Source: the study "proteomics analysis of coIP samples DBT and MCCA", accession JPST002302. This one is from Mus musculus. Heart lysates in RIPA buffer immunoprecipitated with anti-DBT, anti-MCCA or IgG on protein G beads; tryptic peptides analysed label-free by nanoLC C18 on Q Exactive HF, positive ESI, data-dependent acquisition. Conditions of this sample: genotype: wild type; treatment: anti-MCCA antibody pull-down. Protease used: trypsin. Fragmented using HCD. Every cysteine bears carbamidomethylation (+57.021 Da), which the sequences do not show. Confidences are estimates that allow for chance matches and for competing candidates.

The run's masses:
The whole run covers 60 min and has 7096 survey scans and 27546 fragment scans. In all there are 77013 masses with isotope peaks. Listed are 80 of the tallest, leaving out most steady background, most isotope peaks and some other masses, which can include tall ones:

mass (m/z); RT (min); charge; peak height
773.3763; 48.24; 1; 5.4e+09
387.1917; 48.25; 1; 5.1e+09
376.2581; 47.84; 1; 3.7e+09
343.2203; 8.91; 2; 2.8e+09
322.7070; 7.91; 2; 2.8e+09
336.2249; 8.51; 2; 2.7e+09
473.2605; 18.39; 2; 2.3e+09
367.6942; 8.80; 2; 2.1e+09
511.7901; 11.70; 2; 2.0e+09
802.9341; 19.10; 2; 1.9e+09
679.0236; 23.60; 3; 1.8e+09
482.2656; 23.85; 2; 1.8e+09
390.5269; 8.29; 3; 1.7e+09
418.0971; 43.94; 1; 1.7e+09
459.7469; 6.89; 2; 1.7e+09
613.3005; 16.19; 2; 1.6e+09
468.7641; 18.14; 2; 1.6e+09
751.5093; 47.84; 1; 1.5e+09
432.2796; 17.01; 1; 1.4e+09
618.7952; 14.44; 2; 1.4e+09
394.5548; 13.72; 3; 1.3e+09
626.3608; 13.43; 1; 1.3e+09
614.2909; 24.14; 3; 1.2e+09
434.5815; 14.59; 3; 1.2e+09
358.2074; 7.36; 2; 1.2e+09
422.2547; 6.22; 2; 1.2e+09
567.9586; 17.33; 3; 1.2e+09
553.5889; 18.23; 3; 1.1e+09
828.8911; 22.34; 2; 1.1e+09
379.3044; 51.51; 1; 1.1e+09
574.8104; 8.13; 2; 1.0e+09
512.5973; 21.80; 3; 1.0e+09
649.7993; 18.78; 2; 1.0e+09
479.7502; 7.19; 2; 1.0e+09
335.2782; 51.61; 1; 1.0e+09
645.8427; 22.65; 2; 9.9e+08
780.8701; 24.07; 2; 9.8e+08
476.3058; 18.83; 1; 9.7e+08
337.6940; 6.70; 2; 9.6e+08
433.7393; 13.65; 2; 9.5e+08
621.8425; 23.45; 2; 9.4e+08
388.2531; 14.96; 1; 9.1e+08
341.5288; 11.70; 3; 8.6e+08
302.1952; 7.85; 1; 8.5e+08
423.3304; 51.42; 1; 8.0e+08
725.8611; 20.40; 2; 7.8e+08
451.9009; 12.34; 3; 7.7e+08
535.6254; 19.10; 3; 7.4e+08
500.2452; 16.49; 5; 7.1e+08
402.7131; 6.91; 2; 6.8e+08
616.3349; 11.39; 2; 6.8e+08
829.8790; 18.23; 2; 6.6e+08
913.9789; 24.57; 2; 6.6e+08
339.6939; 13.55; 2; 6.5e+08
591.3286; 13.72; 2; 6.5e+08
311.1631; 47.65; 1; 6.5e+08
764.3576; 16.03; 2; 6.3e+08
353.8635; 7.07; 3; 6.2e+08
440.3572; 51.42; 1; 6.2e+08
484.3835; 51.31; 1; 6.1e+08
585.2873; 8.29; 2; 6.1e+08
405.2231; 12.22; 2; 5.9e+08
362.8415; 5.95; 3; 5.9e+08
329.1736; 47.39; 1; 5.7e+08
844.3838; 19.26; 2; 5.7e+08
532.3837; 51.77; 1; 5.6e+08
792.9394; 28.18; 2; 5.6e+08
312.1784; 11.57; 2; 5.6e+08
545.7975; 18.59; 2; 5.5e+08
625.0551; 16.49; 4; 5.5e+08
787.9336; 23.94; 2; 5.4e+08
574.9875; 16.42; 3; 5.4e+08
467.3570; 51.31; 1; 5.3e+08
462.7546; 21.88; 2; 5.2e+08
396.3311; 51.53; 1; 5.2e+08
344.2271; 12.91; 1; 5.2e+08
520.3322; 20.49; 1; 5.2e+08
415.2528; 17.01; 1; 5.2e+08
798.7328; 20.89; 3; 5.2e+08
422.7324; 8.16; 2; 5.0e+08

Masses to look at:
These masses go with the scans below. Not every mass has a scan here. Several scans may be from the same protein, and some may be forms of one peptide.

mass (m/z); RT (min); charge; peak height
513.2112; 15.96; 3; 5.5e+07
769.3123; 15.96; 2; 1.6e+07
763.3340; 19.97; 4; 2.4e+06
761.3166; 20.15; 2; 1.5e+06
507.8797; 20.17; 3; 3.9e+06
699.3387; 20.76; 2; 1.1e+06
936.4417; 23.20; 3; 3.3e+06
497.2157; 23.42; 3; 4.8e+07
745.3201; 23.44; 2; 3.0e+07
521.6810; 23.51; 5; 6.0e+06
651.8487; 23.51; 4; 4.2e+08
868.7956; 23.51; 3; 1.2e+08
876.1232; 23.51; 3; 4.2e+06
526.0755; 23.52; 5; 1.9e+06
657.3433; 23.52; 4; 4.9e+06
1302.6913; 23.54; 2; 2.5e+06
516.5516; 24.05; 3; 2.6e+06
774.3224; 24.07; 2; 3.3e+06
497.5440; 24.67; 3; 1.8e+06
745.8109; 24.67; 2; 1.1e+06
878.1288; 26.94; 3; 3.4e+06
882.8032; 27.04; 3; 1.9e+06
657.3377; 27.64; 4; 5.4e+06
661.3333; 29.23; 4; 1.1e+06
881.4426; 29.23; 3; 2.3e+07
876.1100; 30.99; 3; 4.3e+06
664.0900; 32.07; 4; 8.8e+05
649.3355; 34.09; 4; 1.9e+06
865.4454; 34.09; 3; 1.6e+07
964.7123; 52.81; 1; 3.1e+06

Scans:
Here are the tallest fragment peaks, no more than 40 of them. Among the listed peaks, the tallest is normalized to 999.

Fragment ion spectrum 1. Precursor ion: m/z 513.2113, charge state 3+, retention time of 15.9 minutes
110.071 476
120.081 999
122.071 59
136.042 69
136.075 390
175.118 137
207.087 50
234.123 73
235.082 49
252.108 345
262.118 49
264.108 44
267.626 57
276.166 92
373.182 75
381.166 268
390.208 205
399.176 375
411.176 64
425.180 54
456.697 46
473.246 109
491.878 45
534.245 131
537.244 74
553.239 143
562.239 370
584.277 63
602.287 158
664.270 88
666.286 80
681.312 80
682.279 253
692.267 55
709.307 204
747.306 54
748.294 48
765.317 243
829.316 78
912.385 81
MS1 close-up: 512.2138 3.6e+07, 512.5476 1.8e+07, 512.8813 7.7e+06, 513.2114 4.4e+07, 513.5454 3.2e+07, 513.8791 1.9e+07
Match: HNFYFM(+31.99)EM(+15.99)NTR
Est. probability: 90%
From: Methylcrotonoyl-CoA carboxylase subunit alpha, mitochondrial (Mccc1, Q99MR8)
Fragment ions: y(1) at 175.118, y(2) at 276.166, y(3) at 390.208, y(4) at 537.244, y(5) at 666.286, y(6) at 829.316, b(2) at 252.108, b(3) at 399.176, b(4) at 562.239, b(5) at 709.307, y(3)-NH3 at 373.182, y(4)-CH4SO at 473.246, y(5)-CH4SO at 602.287, y(6)-CH4SO at 765.317, y(7)-CH4SO at 912.385, y(10)-NH3^2+ at 692.267, b(2)-NH3 at 235.082, b(3)-H2O at 381.166, a(4) at 534.245, a(5) at 681.312, prec-CH4SO^3+ at 491.878, internal NF-CO at 234.123, internal NF at 262.118, internal NFY at 425.180, immonium H at 110.071, immonium F at 120.081, immonium Y at 136.075

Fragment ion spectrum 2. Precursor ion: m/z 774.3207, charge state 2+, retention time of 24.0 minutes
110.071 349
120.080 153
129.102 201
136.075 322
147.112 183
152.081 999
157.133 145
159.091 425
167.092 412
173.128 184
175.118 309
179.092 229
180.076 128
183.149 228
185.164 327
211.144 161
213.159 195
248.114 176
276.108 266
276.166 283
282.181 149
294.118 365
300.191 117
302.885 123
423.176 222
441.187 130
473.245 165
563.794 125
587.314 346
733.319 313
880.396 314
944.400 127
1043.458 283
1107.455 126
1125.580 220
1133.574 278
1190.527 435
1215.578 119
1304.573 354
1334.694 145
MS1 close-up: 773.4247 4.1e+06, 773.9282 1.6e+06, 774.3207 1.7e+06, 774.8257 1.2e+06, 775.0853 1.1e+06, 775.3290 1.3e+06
Match: (+42.01)-HNFYFM(+15.99)EMNTR
Est. probability: 45%
Other contenders: (+42.01)-HNFYFMEM(+15.99)NTR [45%]
Localization is not certain.
From: Methylcrotonoyl-CoA carboxylase subunit alpha, mitochondrial (Mccc1, Q99MR8)
Fragment ions under the best match: y(1) at 175.118, y(2) at 276.166, y(7) at 944.400, y(8) at 1107.455, b(1) at 180.076, b(2) at 294.118, b(3) at 441.187, y(7)-CH4SO at 880.396, y(8)-CH4SO at 1043.458, y(9)-CH4SO at 1190.527, y(10)-CH4SO at 1304.573, b(2)-H2O at 276.108, b(3)-H2O at 423.176, a(1) at 152.081, immonium H at 110.071, immonium F at 120.080, immonium Y at 136.075

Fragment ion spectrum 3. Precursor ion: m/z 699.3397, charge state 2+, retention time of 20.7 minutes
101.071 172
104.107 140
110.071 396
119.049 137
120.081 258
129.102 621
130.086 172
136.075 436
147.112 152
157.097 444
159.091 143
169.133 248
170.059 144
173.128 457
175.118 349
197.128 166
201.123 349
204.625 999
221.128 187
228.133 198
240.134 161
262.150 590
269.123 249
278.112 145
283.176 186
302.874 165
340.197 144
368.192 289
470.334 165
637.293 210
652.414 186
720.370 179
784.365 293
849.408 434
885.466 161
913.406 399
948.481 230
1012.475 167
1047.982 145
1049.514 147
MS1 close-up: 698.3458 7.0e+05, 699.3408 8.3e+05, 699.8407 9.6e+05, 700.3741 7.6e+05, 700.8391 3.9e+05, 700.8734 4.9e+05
Match: VGAGTVEFIM(+15.99)DSR
Est. probability: 99%
From: Methylcrotonoyl-CoA carboxylase subunit alpha, mitochondrial (Mccc1, Q99MR8)
Fragment ions: y(1) at 175.118, y(2) at 262.150, y(5) at 637.293, y(6) at 784.365, y(7) at 913.406, y(8) at 1012.475, b(2) at 157.097, b(3) at 228.133, y(6)-CH4SO at 720.370, y(7)-CH4SO at 849.408, y(8)-CH4SO at 948.481, b(5)-H2O at 368.192, a(2) at 129.102, immonium F at 120.081

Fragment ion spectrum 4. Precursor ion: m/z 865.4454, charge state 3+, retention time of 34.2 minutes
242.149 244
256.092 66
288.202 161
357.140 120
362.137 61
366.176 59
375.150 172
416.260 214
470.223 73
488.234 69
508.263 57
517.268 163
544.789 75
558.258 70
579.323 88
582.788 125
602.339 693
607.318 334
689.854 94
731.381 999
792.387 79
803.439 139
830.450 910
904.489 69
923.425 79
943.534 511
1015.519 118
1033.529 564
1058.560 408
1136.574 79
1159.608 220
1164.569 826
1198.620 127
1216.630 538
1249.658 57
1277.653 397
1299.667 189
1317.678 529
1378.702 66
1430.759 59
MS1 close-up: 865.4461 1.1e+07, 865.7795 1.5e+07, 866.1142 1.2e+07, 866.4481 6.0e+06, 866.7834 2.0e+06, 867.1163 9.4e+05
Match: LQVEHPVTEMITGTDLVEWQLR
Est. probability: 99%
From: Methylcrotonoyl-CoA carboxylase subunit alpha, mitochondrial (Mccc1, Q99MR8)
Fragment ions: y(2) at 288.202, y(3) at 416.260, y(4) at 602.339, y(5) at 731.381, y(6) at 830.450, y(7) at 943.534, y(8) at 1058.560, y(9) at 1159.608, y(10) at 1216.630, y(11) at 1317.678, y(12) at 1430.759, b(2) at 242.149, b(5) at 607.318, b(7) at 803.439, b(8) at 904.489, b(9) at 1033.529, b(9)^2+ at 517.268, b(10) at 1164.569, b(10)^2+ at 582.788, b(11) at 1277.653, b(12) at 1378.702, b(12)^2+ at 689.854, y(10)-H2O at 1198.620, y(11)-H2O at 1299.667, b(9)-H2O at 1015.519, b(9)-H2O^2+ at 508.263, a(5) at 579.323, a(10) at 1136.574, a(11) at 1249.658, internal TEM at 362.137, internal VEH at 366.176, internal TGTD at 375.150, internal PVTEM at 558.258

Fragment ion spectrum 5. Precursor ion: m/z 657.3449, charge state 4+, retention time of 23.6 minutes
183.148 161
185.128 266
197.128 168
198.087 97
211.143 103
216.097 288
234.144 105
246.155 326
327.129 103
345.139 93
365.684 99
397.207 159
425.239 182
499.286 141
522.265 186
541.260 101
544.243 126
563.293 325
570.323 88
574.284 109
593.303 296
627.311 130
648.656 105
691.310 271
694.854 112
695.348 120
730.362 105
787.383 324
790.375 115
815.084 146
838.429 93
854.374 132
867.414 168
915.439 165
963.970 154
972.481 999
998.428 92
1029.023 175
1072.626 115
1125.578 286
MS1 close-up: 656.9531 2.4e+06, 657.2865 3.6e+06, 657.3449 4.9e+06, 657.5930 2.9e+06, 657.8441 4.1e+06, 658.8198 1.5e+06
Match: IAAGEKIPLSQEEIPLQGHAFEAR and a sodium ion in place of a proton (+21.982 Da), position not fixed by the fragments
Est. probability: 90%
From: Methylcrotonoyl-CoA carboxylase subunit alpha, mitochondrial (Mccc1, Q99MR8)
Fragment ions: y(2) at 246.155, y(4) at 522.265, y(5) at 593.303, y(6) at 730.362, y(6)^2+ at 365.684, y(7) at 787.383, y(8) at 915.439, y(10) at 1125.578, y(10)^2+ at 563.293, y(12)^2+ at 695.348, y(15)^2+ at 867.414, y(17)^2+ at 972.481, y(17)^3+ at 648.656, y(18)^2+ at 1029.023, y(23)^3+ at 838.429, b(2) at 185.128, b(6) at 570.323, b(13)^2+ at 694.854, y(17)-NH3^2+ at 963.970, internal IP-CO at 183.148, internal SQ-H2O at 198.087, internal IP at 211.143, internal SQ at 216.097, internal SQE-H2O at 327.129, internal SQE at 345.139

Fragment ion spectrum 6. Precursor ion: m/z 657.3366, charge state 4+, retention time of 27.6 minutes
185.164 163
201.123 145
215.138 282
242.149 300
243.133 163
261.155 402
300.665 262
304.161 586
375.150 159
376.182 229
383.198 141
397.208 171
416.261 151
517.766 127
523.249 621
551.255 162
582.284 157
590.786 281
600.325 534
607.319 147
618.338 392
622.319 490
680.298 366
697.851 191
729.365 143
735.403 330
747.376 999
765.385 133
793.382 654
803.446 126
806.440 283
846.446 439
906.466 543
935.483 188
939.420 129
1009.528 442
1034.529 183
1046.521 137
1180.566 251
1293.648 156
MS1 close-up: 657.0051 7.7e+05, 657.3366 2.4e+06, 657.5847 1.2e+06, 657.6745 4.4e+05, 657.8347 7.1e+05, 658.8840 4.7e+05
Match: LQVEHPVTEM(+15.99)ITGTDLVEW(+15.99)QLR
Est. probability: 40%
From: Methylcrotonoyl-CoA carboxylase subunit alpha, mitochondrial (Mccc1, Q99MR8), if the peptide is right
Fragment ions: y(3) at 416.261, y(4) at 618.338, y(5) at 747.376, y(6) at 846.446, b(2) at 242.149, b(5) at 607.319, b(5)^2+ at 304.161, b(7) at 803.446, b(10) at 1180.566, b(10)^2+ at 590.786, b(11) at 1293.648, b(12)^2+ at 697.851, y(4)-H2O at 600.325, y(5)-H2O at 729.365, internal TGTD at 375.150

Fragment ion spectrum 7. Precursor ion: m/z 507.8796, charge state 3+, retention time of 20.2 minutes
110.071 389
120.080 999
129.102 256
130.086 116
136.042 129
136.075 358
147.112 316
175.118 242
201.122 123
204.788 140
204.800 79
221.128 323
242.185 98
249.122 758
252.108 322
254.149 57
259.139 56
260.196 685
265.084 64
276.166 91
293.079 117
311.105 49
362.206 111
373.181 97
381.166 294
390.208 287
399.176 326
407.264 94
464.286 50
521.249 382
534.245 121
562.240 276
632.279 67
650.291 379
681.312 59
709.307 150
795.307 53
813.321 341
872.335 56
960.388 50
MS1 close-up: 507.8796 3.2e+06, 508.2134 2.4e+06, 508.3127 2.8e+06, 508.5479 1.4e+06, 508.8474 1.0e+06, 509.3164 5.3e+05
Compared with scan 1, this peptide measures about 16.00 Da lighter. The peaks in common include that scan's b(2), b(3), b(4), b(5), y(1), y(2) and y(3). Shifted by that mass: scan 1's y(6) to 813.321.
Match: HNFYFM(+15.99)EM(+15.99)NTR
Est. probability: 99%
From: Methylcrotonoyl-CoA carboxylase subunit alpha, mitochondrial (Mccc1, Q99MR8)
Fragment ions: y(1) at 175.118, y(2) at 276.166, y(3) at 390.208, y(6) at 813.321, y(7) at 960.388, b(2) at 252.108, b(3) at 399.176, b(4) at 562.240, b(5) at 709.307, y(2)-NH3 at 259.139, y(3)-NH3 at 373.181, y(6)-H2O at 795.307, b(3)-H2O at 381.166, a(4) at 534.245, a(5) at 681.312, immonium H at 110.071, immonium F at 120.080, immonium Y at 136.075

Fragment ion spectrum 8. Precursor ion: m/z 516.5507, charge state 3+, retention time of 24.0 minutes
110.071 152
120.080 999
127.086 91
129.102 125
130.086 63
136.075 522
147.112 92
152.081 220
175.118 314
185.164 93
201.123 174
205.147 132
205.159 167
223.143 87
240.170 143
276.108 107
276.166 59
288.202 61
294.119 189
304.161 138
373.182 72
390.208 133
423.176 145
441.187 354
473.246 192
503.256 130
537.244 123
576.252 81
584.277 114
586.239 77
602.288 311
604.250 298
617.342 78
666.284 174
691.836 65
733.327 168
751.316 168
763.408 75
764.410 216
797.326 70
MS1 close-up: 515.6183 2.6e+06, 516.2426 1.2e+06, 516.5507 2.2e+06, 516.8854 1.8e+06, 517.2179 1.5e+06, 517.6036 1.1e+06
Relative to scan 7, the neutral mass is about 26.01 Da heavier. Recurring here: scan 7's y(1), y(2) and y(3).
Match: (+42.01)-HNFYFMEM(+15.99)NTR
Est. probability: 90%
From: Methylcrotonoyl-CoA carboxylase subunit alpha, mitochondrial (Mccc1, Q99MR8)
Fragment ions: y(1) at 175.118, y(2) at 276.166, y(3) at 390.208, y(4) at 537.244, y(5) at 666.284, y(6) at 797.326, b(2) at 294.119, b(3) at 441.187, b(4) at 604.250, b(5) at 751.316, y(3)-NH3 at 373.182, y(4)-CH4SO at 473.246, y(5)-CH4SO at 602.288, y(6)-CH4SO at 733.327, b(2)-H2O at 276.108, b(3)-H2O at 423.176, b(4)-H2O at 586.239, a(1) at 152.081, a(4) at 576.252, immonium H at 110.071, immonium F at 120.080, immonium Y at 136.075

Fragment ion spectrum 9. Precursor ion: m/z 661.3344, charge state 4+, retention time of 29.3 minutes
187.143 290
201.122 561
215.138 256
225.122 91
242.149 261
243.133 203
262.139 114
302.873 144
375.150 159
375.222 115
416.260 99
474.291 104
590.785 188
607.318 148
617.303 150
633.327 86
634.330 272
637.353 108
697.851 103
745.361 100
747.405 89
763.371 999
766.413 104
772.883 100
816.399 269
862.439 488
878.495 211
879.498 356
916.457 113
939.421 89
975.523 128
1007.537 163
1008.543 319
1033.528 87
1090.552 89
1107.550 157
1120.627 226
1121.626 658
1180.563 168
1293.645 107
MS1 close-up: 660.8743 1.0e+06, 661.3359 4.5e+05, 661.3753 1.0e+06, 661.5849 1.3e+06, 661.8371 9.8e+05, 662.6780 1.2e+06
Against scan 4, the neutral mass is about 47.99 Da heavier. Recurring here: that scan's b(2), b(5), b(9) and y(3).
Match: LQVEHPVTEM(+15.99)ITGTDLVEW(+31.99)QLR
Est. probability: 90%
From: Methylcrotonoyl-CoA carboxylase subunit alpha, mitochondrial (Mccc1, Q99MR8)
Fragment ions: y(3) at 416.260, y(4) at 634.330, y(5) at 763.371, y(6) at 862.439, y(7) at 975.523, y(8) at 1090.552, b(2) at 242.149, b(5) at 607.318, b(9) at 1033.528, b(10) at 1180.563, b(10)^2+ at 590.785, b(11) at 1293.645, b(12)^2+ at 697.851, y(4)-NH3 at 617.303, y(5)-H2O at 745.361, b(2)-NH3 at 225.122, internal IT-CO at 187.143, internal VT at 201.122, internal IT at 215.138, internal TGTD at 375.150

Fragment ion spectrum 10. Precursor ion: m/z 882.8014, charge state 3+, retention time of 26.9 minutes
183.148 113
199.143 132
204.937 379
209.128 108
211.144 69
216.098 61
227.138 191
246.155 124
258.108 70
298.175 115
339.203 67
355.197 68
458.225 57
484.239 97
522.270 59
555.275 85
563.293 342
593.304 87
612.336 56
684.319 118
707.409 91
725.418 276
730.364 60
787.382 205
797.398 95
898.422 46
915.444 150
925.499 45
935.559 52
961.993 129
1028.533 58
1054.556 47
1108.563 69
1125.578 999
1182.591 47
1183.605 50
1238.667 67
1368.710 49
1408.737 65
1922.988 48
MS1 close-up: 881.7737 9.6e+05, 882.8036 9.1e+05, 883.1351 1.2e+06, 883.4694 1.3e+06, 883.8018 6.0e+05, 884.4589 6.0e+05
Compared with scan 5, the neutral mass is about 20.03 Da heavier. The peaks in common include that scan's y(2), y(4), y(5), y(6), y(7), y(8), y(10) and y(10)^2+.
Match: (+42.01)-IAAGEKIPLSQEEIPLQGHAFEAR
Est. probability: 90%
From: Methylcrotonoyl-CoA carboxylase subunit alpha, mitochondrial (Mccc1, Q99MR8)
Fragment ions: y(2) at 246.155, y(4) at 522.270, y(5) at 593.304, y(6) at 730.364, y(7) at 787.382, y(8) at 915.444, y(8)^2+ at 458.225, y(9) at 1028.533, y(10) at 1125.578, y(10)^2+ at 563.293, y(11) at 1238.667, b(2) at 227.138, b(3) at 298.175, b(4) at 355.197, b(5) at 484.239, b(6) at 612.336, b(7) at 725.418, b(9) at 935.559, b(13) at 1408.737, y(8)-NH3 at 898.422, y(10)-NH3 at 1108.563, b(2)-H2O at 209.128, b(7)-H2O at 707.409, b(20)-NH3^2+ at 1054.556, a(2) at 199.143, internal IP-CO at 183.148, internal IP at 211.144, internal SQ at 216.098, internal QE at 258.108, internal PLQ at 339.203, internal PLSQE at 555.275, internal PLSQEE at 684.319

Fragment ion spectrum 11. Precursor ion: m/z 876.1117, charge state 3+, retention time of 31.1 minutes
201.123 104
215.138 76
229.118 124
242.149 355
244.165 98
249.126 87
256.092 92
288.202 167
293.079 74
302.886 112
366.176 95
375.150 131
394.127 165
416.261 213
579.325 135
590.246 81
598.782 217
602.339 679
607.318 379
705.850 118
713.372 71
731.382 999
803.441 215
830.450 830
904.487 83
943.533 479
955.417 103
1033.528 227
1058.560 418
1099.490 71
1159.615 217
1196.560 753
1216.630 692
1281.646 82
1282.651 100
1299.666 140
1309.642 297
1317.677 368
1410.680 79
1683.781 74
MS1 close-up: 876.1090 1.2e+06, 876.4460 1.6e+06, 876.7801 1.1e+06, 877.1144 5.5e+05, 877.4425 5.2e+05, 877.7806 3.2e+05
Compared with scan 9, this peptide measures about 16.00 Da lighter. The peaks in common include scan 9's b(2), b(5), b(9) and y(3).
Match: LQVEHPVTEM(+31.99)ITGTDLVEWQLR
Est. probability: 90%
From: Methylcrotonoyl-CoA carboxylase subunit alpha, mitochondrial (Mccc1, Q99MR8)
Fragment ions: y(2) at 288.202, y(3) at 416.261, y(4) at 602.339, y(5) at 731.382, y(6) at 830.450, y(7) at 943.533, y(8) at 1058.560, y(9) at 1159.615, y(10) at 1216.630, y(11) at 1317.677, b(2) at 242.149, b(5) at 607.318, b(7) at 803.441, b(8) at 904.487, b(9) at 1033.528, b(10) at 1196.560, b(10)^2+ at 598.782, b(11) at 1309.642, b(12) at 1410.680, b(12)^2+ at 705.850, b(15) at 1683.781, y(5)-H2O at 713.372, y(11)-H2O at 1299.666, a(5) at 579.325, a(11) at 1281.646, internal VT at 201.123, internal IT at 215.138, internal VE at 229.118, internal EM(+31.99) at 293.079, internal VEH at 366.176, internal TGTD at 375.150, internal TEM(+31.99) at 394.127, internal PVTEM(+31.99) at 590.246, a(11) isotope at 1282.651

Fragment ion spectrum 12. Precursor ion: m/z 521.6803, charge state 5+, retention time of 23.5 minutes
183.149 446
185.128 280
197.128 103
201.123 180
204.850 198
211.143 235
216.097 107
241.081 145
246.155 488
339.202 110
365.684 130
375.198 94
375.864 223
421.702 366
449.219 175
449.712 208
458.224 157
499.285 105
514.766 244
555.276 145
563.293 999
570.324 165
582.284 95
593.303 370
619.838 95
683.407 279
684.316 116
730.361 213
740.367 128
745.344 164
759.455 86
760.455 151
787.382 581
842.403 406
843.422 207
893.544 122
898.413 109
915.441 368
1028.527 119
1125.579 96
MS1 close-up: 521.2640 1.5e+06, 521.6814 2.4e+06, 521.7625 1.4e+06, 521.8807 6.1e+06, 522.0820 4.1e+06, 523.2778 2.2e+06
Against scan 5, this peptide measures about 21.99 Da lighter. The peaks in common include that scan's y(2), y(5), y(6), y(6)^2+, y(7), y(8), y(10) and y(10)^2+.
Match: IAAGEKIPLSQEEIPLQGHAFEAR
Est. probability: 99%
From: Methylcrotonoyl-CoA carboxylase subunit alpha, mitochondrial (Mccc1, Q99MR8)
Fragment ions: y(2) at 246.155, y(3) at 375.198, y(5) at 593.303, y(6) at 730.361, y(6)^2+ at 365.684, y(7) at 787.382, y(8) at 915.441, y(8)^2+ at 458.224, y(9) at 1028.527, y(9)^2+ at 514.766, y(10) at 1125.579, y(10)^2+ at 563.293, y(10)^3+ at 375.864, y(11)^2+ at 619.838, b(2) at 185.128, b(6) at 570.324, b(7) at 683.407, b(9) at 893.544, y(8)-NH3 at 898.413, y(8)-H2O^2+ at 449.219, y(8)-NH3^2+ at 449.712, y(13)-NH3^2+ at 740.367, internal IP-CO at 183.149, internal LS at 201.123, internal IP at 211.143, internal SQ at 216.097, internal PLQ at 339.202, internal PLSQE at 555.276, internal PLSQEE at 684.316

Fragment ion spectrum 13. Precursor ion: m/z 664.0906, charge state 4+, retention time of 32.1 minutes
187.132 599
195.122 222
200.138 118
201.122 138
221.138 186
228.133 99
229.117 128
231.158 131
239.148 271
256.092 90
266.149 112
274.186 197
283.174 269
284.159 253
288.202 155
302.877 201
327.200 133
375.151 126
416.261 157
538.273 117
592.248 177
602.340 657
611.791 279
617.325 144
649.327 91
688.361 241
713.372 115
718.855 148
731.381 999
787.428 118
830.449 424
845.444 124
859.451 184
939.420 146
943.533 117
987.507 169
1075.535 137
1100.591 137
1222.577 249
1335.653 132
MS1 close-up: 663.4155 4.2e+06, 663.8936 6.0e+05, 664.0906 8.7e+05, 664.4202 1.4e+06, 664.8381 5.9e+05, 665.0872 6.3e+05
Match: (+43.01)-LQVEHPVTEM(+15.99)ITGTDLVEWQLR
Est. probability: 30%
From: Methylcrotonoyl-CoA carboxylase subunit alpha, mitochondrial (Mccc1, Q99MR8), if the peptide is right
Fragment ions: y(2) at 288.202, y(3) at 416.261, y(4) at 602.340, y(5) at 731.381, y(6) at 830.449, y(7) at 943.533, y(5)-H2O at 713.372, internal TGTD at 375.151

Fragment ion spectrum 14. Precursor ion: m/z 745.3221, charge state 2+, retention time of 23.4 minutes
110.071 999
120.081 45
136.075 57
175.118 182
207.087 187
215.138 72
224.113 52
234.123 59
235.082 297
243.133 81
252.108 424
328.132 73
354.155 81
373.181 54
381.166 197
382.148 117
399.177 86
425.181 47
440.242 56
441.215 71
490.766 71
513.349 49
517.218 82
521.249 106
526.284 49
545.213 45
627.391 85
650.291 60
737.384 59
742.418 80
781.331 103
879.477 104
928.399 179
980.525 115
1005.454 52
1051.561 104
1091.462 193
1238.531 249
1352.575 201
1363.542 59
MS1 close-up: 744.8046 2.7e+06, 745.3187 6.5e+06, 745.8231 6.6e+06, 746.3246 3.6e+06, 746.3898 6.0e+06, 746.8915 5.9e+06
Compared with scan 7, this peptide measures about 31.99 Da lighter. Shared peaks include scan 7's b(2), b(3) and y(1). Shifted by that mass: scan 7's y(6) to 781.331, y(7) to 928.399.
Match: HNFYFMEMNTR
Est. probability: 99%
From: Methylcrotonoyl-CoA carboxylase subunit alpha, mitochondrial (Mccc1, Q99MR8)
Fragment ions: y(1) at 175.118, y(4) at 521.249, y(5) at 650.291, y(6) at 781.331, y(7) at 928.399, y(8) at 1091.462, y(9) at 1238.531, y(10) at 1352.575, b(2) at 252.108, b(3) at 399.177, y(3)-NH3 at 373.181, b(2)-NH3 at 235.082, b(3)-H2O at 381.166, b(3)-NH3 at 382.148, b(4)-NH3 at 545.213, a(2) at 224.113, internal NFY at 425.181, immonium H at 110.071, immonium F at 120.081, immonium Y at 136.075

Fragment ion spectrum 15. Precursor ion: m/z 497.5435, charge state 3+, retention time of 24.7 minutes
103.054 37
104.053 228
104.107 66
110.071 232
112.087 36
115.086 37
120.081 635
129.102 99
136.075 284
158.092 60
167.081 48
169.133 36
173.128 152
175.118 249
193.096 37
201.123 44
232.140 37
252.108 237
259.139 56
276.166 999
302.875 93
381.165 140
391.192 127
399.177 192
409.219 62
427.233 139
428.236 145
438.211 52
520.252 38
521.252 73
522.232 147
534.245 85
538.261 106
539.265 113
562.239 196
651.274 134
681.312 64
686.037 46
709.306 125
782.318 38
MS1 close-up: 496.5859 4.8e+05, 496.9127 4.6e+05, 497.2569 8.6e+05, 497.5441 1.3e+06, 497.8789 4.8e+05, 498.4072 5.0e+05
Compared with scan 14, the neutral mass is about 0.98 Da heavier. The peaks in common include that scan's b(2), b(3) and y(1). Shifted by that mass: scan 14's y(4) to 522.232, y(5) to 651.274, y(6) to 782.318.
Match: HNFYFMEMN(+0.98)TR
Est. probability: 99%
From: Methylcrotonoyl-CoA carboxylase subunit alpha, mitochondrial (Mccc1, Q99MR8)
Fragment ions: y(1) at 175.118, y(2) at 276.166, y(3) at 391.192, y(4) at 522.232, y(5) at 651.274, y(6) at 782.318, b(2) at 252.108, b(3) at 399.177, b(4) at 562.239, b(5) at 709.306, y(1)-NH3 at 158.092, y(2)-NH3 at 259.139, b(3)-H2O at 381.165, a(4) at 534.245, a(5) at 681.312, immonium M at 104.053, immonium H at 110.071, immonium R-NH3 at 112.087, immonium F at 120.081, immonium Y at 136.075

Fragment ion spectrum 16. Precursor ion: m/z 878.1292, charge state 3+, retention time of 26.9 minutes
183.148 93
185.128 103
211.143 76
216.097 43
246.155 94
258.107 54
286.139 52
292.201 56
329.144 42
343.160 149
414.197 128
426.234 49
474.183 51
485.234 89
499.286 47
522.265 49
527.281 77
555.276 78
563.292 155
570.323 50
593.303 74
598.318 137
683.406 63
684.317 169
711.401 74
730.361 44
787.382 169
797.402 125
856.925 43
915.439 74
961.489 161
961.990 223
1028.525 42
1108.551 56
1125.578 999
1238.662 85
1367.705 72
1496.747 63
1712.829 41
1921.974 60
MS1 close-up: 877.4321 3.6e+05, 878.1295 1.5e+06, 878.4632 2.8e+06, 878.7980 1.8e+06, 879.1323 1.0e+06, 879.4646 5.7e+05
Relative to scan 12, this peptide measures about 28.00 Da heavier. The peaks in common include that scan's y(2), y(5), y(6), y(7), y(8), y(9), y(10) and y(10)^2+. Shifted by that mass: that scan's b(6) to 598.318, b(7) to 711.401.
Match: IAAGEK(+27.99)IPLSQEEIPLQGHAFEAR
Est. probability: 90%
From: Methylcrotonoyl-CoA carboxylase subunit alpha, mitochondrial (Mccc1, Q99MR8)
Fragment ions: y(2) at 246.155, y(4) at 522.265, y(5) at 593.303, y(6) at 730.361, y(7) at 787.382, y(8) at 915.439, y(9) at 1028.525, y(10) at 1125.578, y(10)^2+ at 563.292, y(11) at 1238.662, y(12) at 1367.705, y(13) at 1496.747, y(17) at 1921.974, y(17)^2+ at 961.489, b(2) at 185.128, b(6) at 598.318, b(7) at 711.401, y(10)-NH3 at 1108.551, a(6) at 570.323, a(7) at 683.406, internal IP-CO at 183.148, internal IP at 211.143, internal SQ at 216.097, internal QE at 258.107, internal EK(+27.99) at 286.139, internal AAGE at 329.144, internal GEK(+27.99) at 343.160, internal AGEK(+27.99) at 414.197, internal PLSQ at 426.234, internal SQEE at 474.183, internal PLSQE at 555.276, internal PLSQEE at 684.317, y(17)^2+ isotope at 961.990

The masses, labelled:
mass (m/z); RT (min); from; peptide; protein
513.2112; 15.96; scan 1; HNFYFM(+31.99)EM(+15.99)NTR; Mccc1
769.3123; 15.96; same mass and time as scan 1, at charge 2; HNFYFM(+31.99)EM(+15.99)NTR; Mccc1
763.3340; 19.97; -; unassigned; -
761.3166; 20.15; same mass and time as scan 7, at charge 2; HNFYFM(+15.99)EM(+15.99)NTR; Mccc1
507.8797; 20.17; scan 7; HNFYFM(+15.99)EM(+15.99)NTR; Mccc1
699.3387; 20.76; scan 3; VGAGTVEFIM(+15.99)DSR; Mccc1
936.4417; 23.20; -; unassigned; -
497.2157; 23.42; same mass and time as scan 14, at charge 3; HNFYFMEMNTR; Mccc1
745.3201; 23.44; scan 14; HNFYFMEMNTR; Mccc1
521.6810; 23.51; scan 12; IAAGEKIPLSQEEIPLQGHAFEAR; Mccc1
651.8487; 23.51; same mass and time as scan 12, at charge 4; IAAGEKIPLSQEEIPLQGHAFEAR; Mccc1
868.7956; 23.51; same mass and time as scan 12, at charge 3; IAAGEKIPLSQEEIPLQGHAFEAR; Mccc1
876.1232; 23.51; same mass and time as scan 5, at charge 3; IAAGEKIPLSQEEIPLQGHAFEAR and a sodium ion in place of a proton (+21.982 Da), position not fixed by the fragments; Mccc1
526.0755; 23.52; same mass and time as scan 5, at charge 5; IAAGEKIPLSQEEIPLQGHAFEAR + a sodium ion in place of a proton (+21.982 Da) (site open); Mccc1
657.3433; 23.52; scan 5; IAAGEKIPLSQEEIPLQGHAFEAR, carrying a sodium ion in place of a proton (+21.982 Da) at an undetermined site; Mccc1
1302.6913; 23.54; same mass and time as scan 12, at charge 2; IAAGEKIPLSQEEIPLQGHAFEAR; Mccc1
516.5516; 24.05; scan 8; (+42.01)-HNFYFMEM(+15.99)NTR; Mccc1
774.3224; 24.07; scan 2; (+42.01)-HNFYFM(+15.99)EMNTR (site uncertain); Mccc1
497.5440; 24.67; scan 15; HNFYFMEMN(+0.98)TR; Mccc1
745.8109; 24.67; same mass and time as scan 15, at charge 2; HNFYFMEMN(+0.98)TR; Mccc1
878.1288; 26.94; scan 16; IAAGEK(+27.99)IPLSQEEIPLQGHAFEAR; Mccc1
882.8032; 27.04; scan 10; (+42.01)-IAAGEKIPLSQEEIPLQGHAFEAR; Mccc1
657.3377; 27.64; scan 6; LQVEHPVTEM(+15.99)ITGTDLVEW(+15.99)QLR (only a guess); Mccc1, if the peptide is right
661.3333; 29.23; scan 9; LQVEHPVTEM(+15.99)ITGTDLVEW(+31.99)QLR; Mccc1
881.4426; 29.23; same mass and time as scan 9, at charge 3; LQVEHPVTEM(+15.99)ITGTDLVEW(+31.99)QLR; Mccc1
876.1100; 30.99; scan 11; LQVEHPVTEM(+31.99)ITGTDLVEWQLR; Mccc1
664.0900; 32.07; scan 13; (+43.01)-LQVEHPVTEM(+15.99)ITGTDLVEWQLR (only a guess); Mccc1, if the peptide is right
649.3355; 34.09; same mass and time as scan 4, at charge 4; LQVEHPVTEMITGTDLVEWQLR; Mccc1
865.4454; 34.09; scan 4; LQVEHPVTEMITGTDLVEWQLR; Mccc1
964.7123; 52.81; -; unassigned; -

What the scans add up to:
- Scans 1, 2, 3, 4, 5, 7, 8, 9, 10, 11, 12, 14, 15 and 16: 4 peptides of Methylcrotonoyl-CoA carboxylase subunit alpha, mitochondrial (Mccc1, Q99MR8). These scans cover residues 312-381 of its 717 residues. Scans 6 and 13 may belong here too.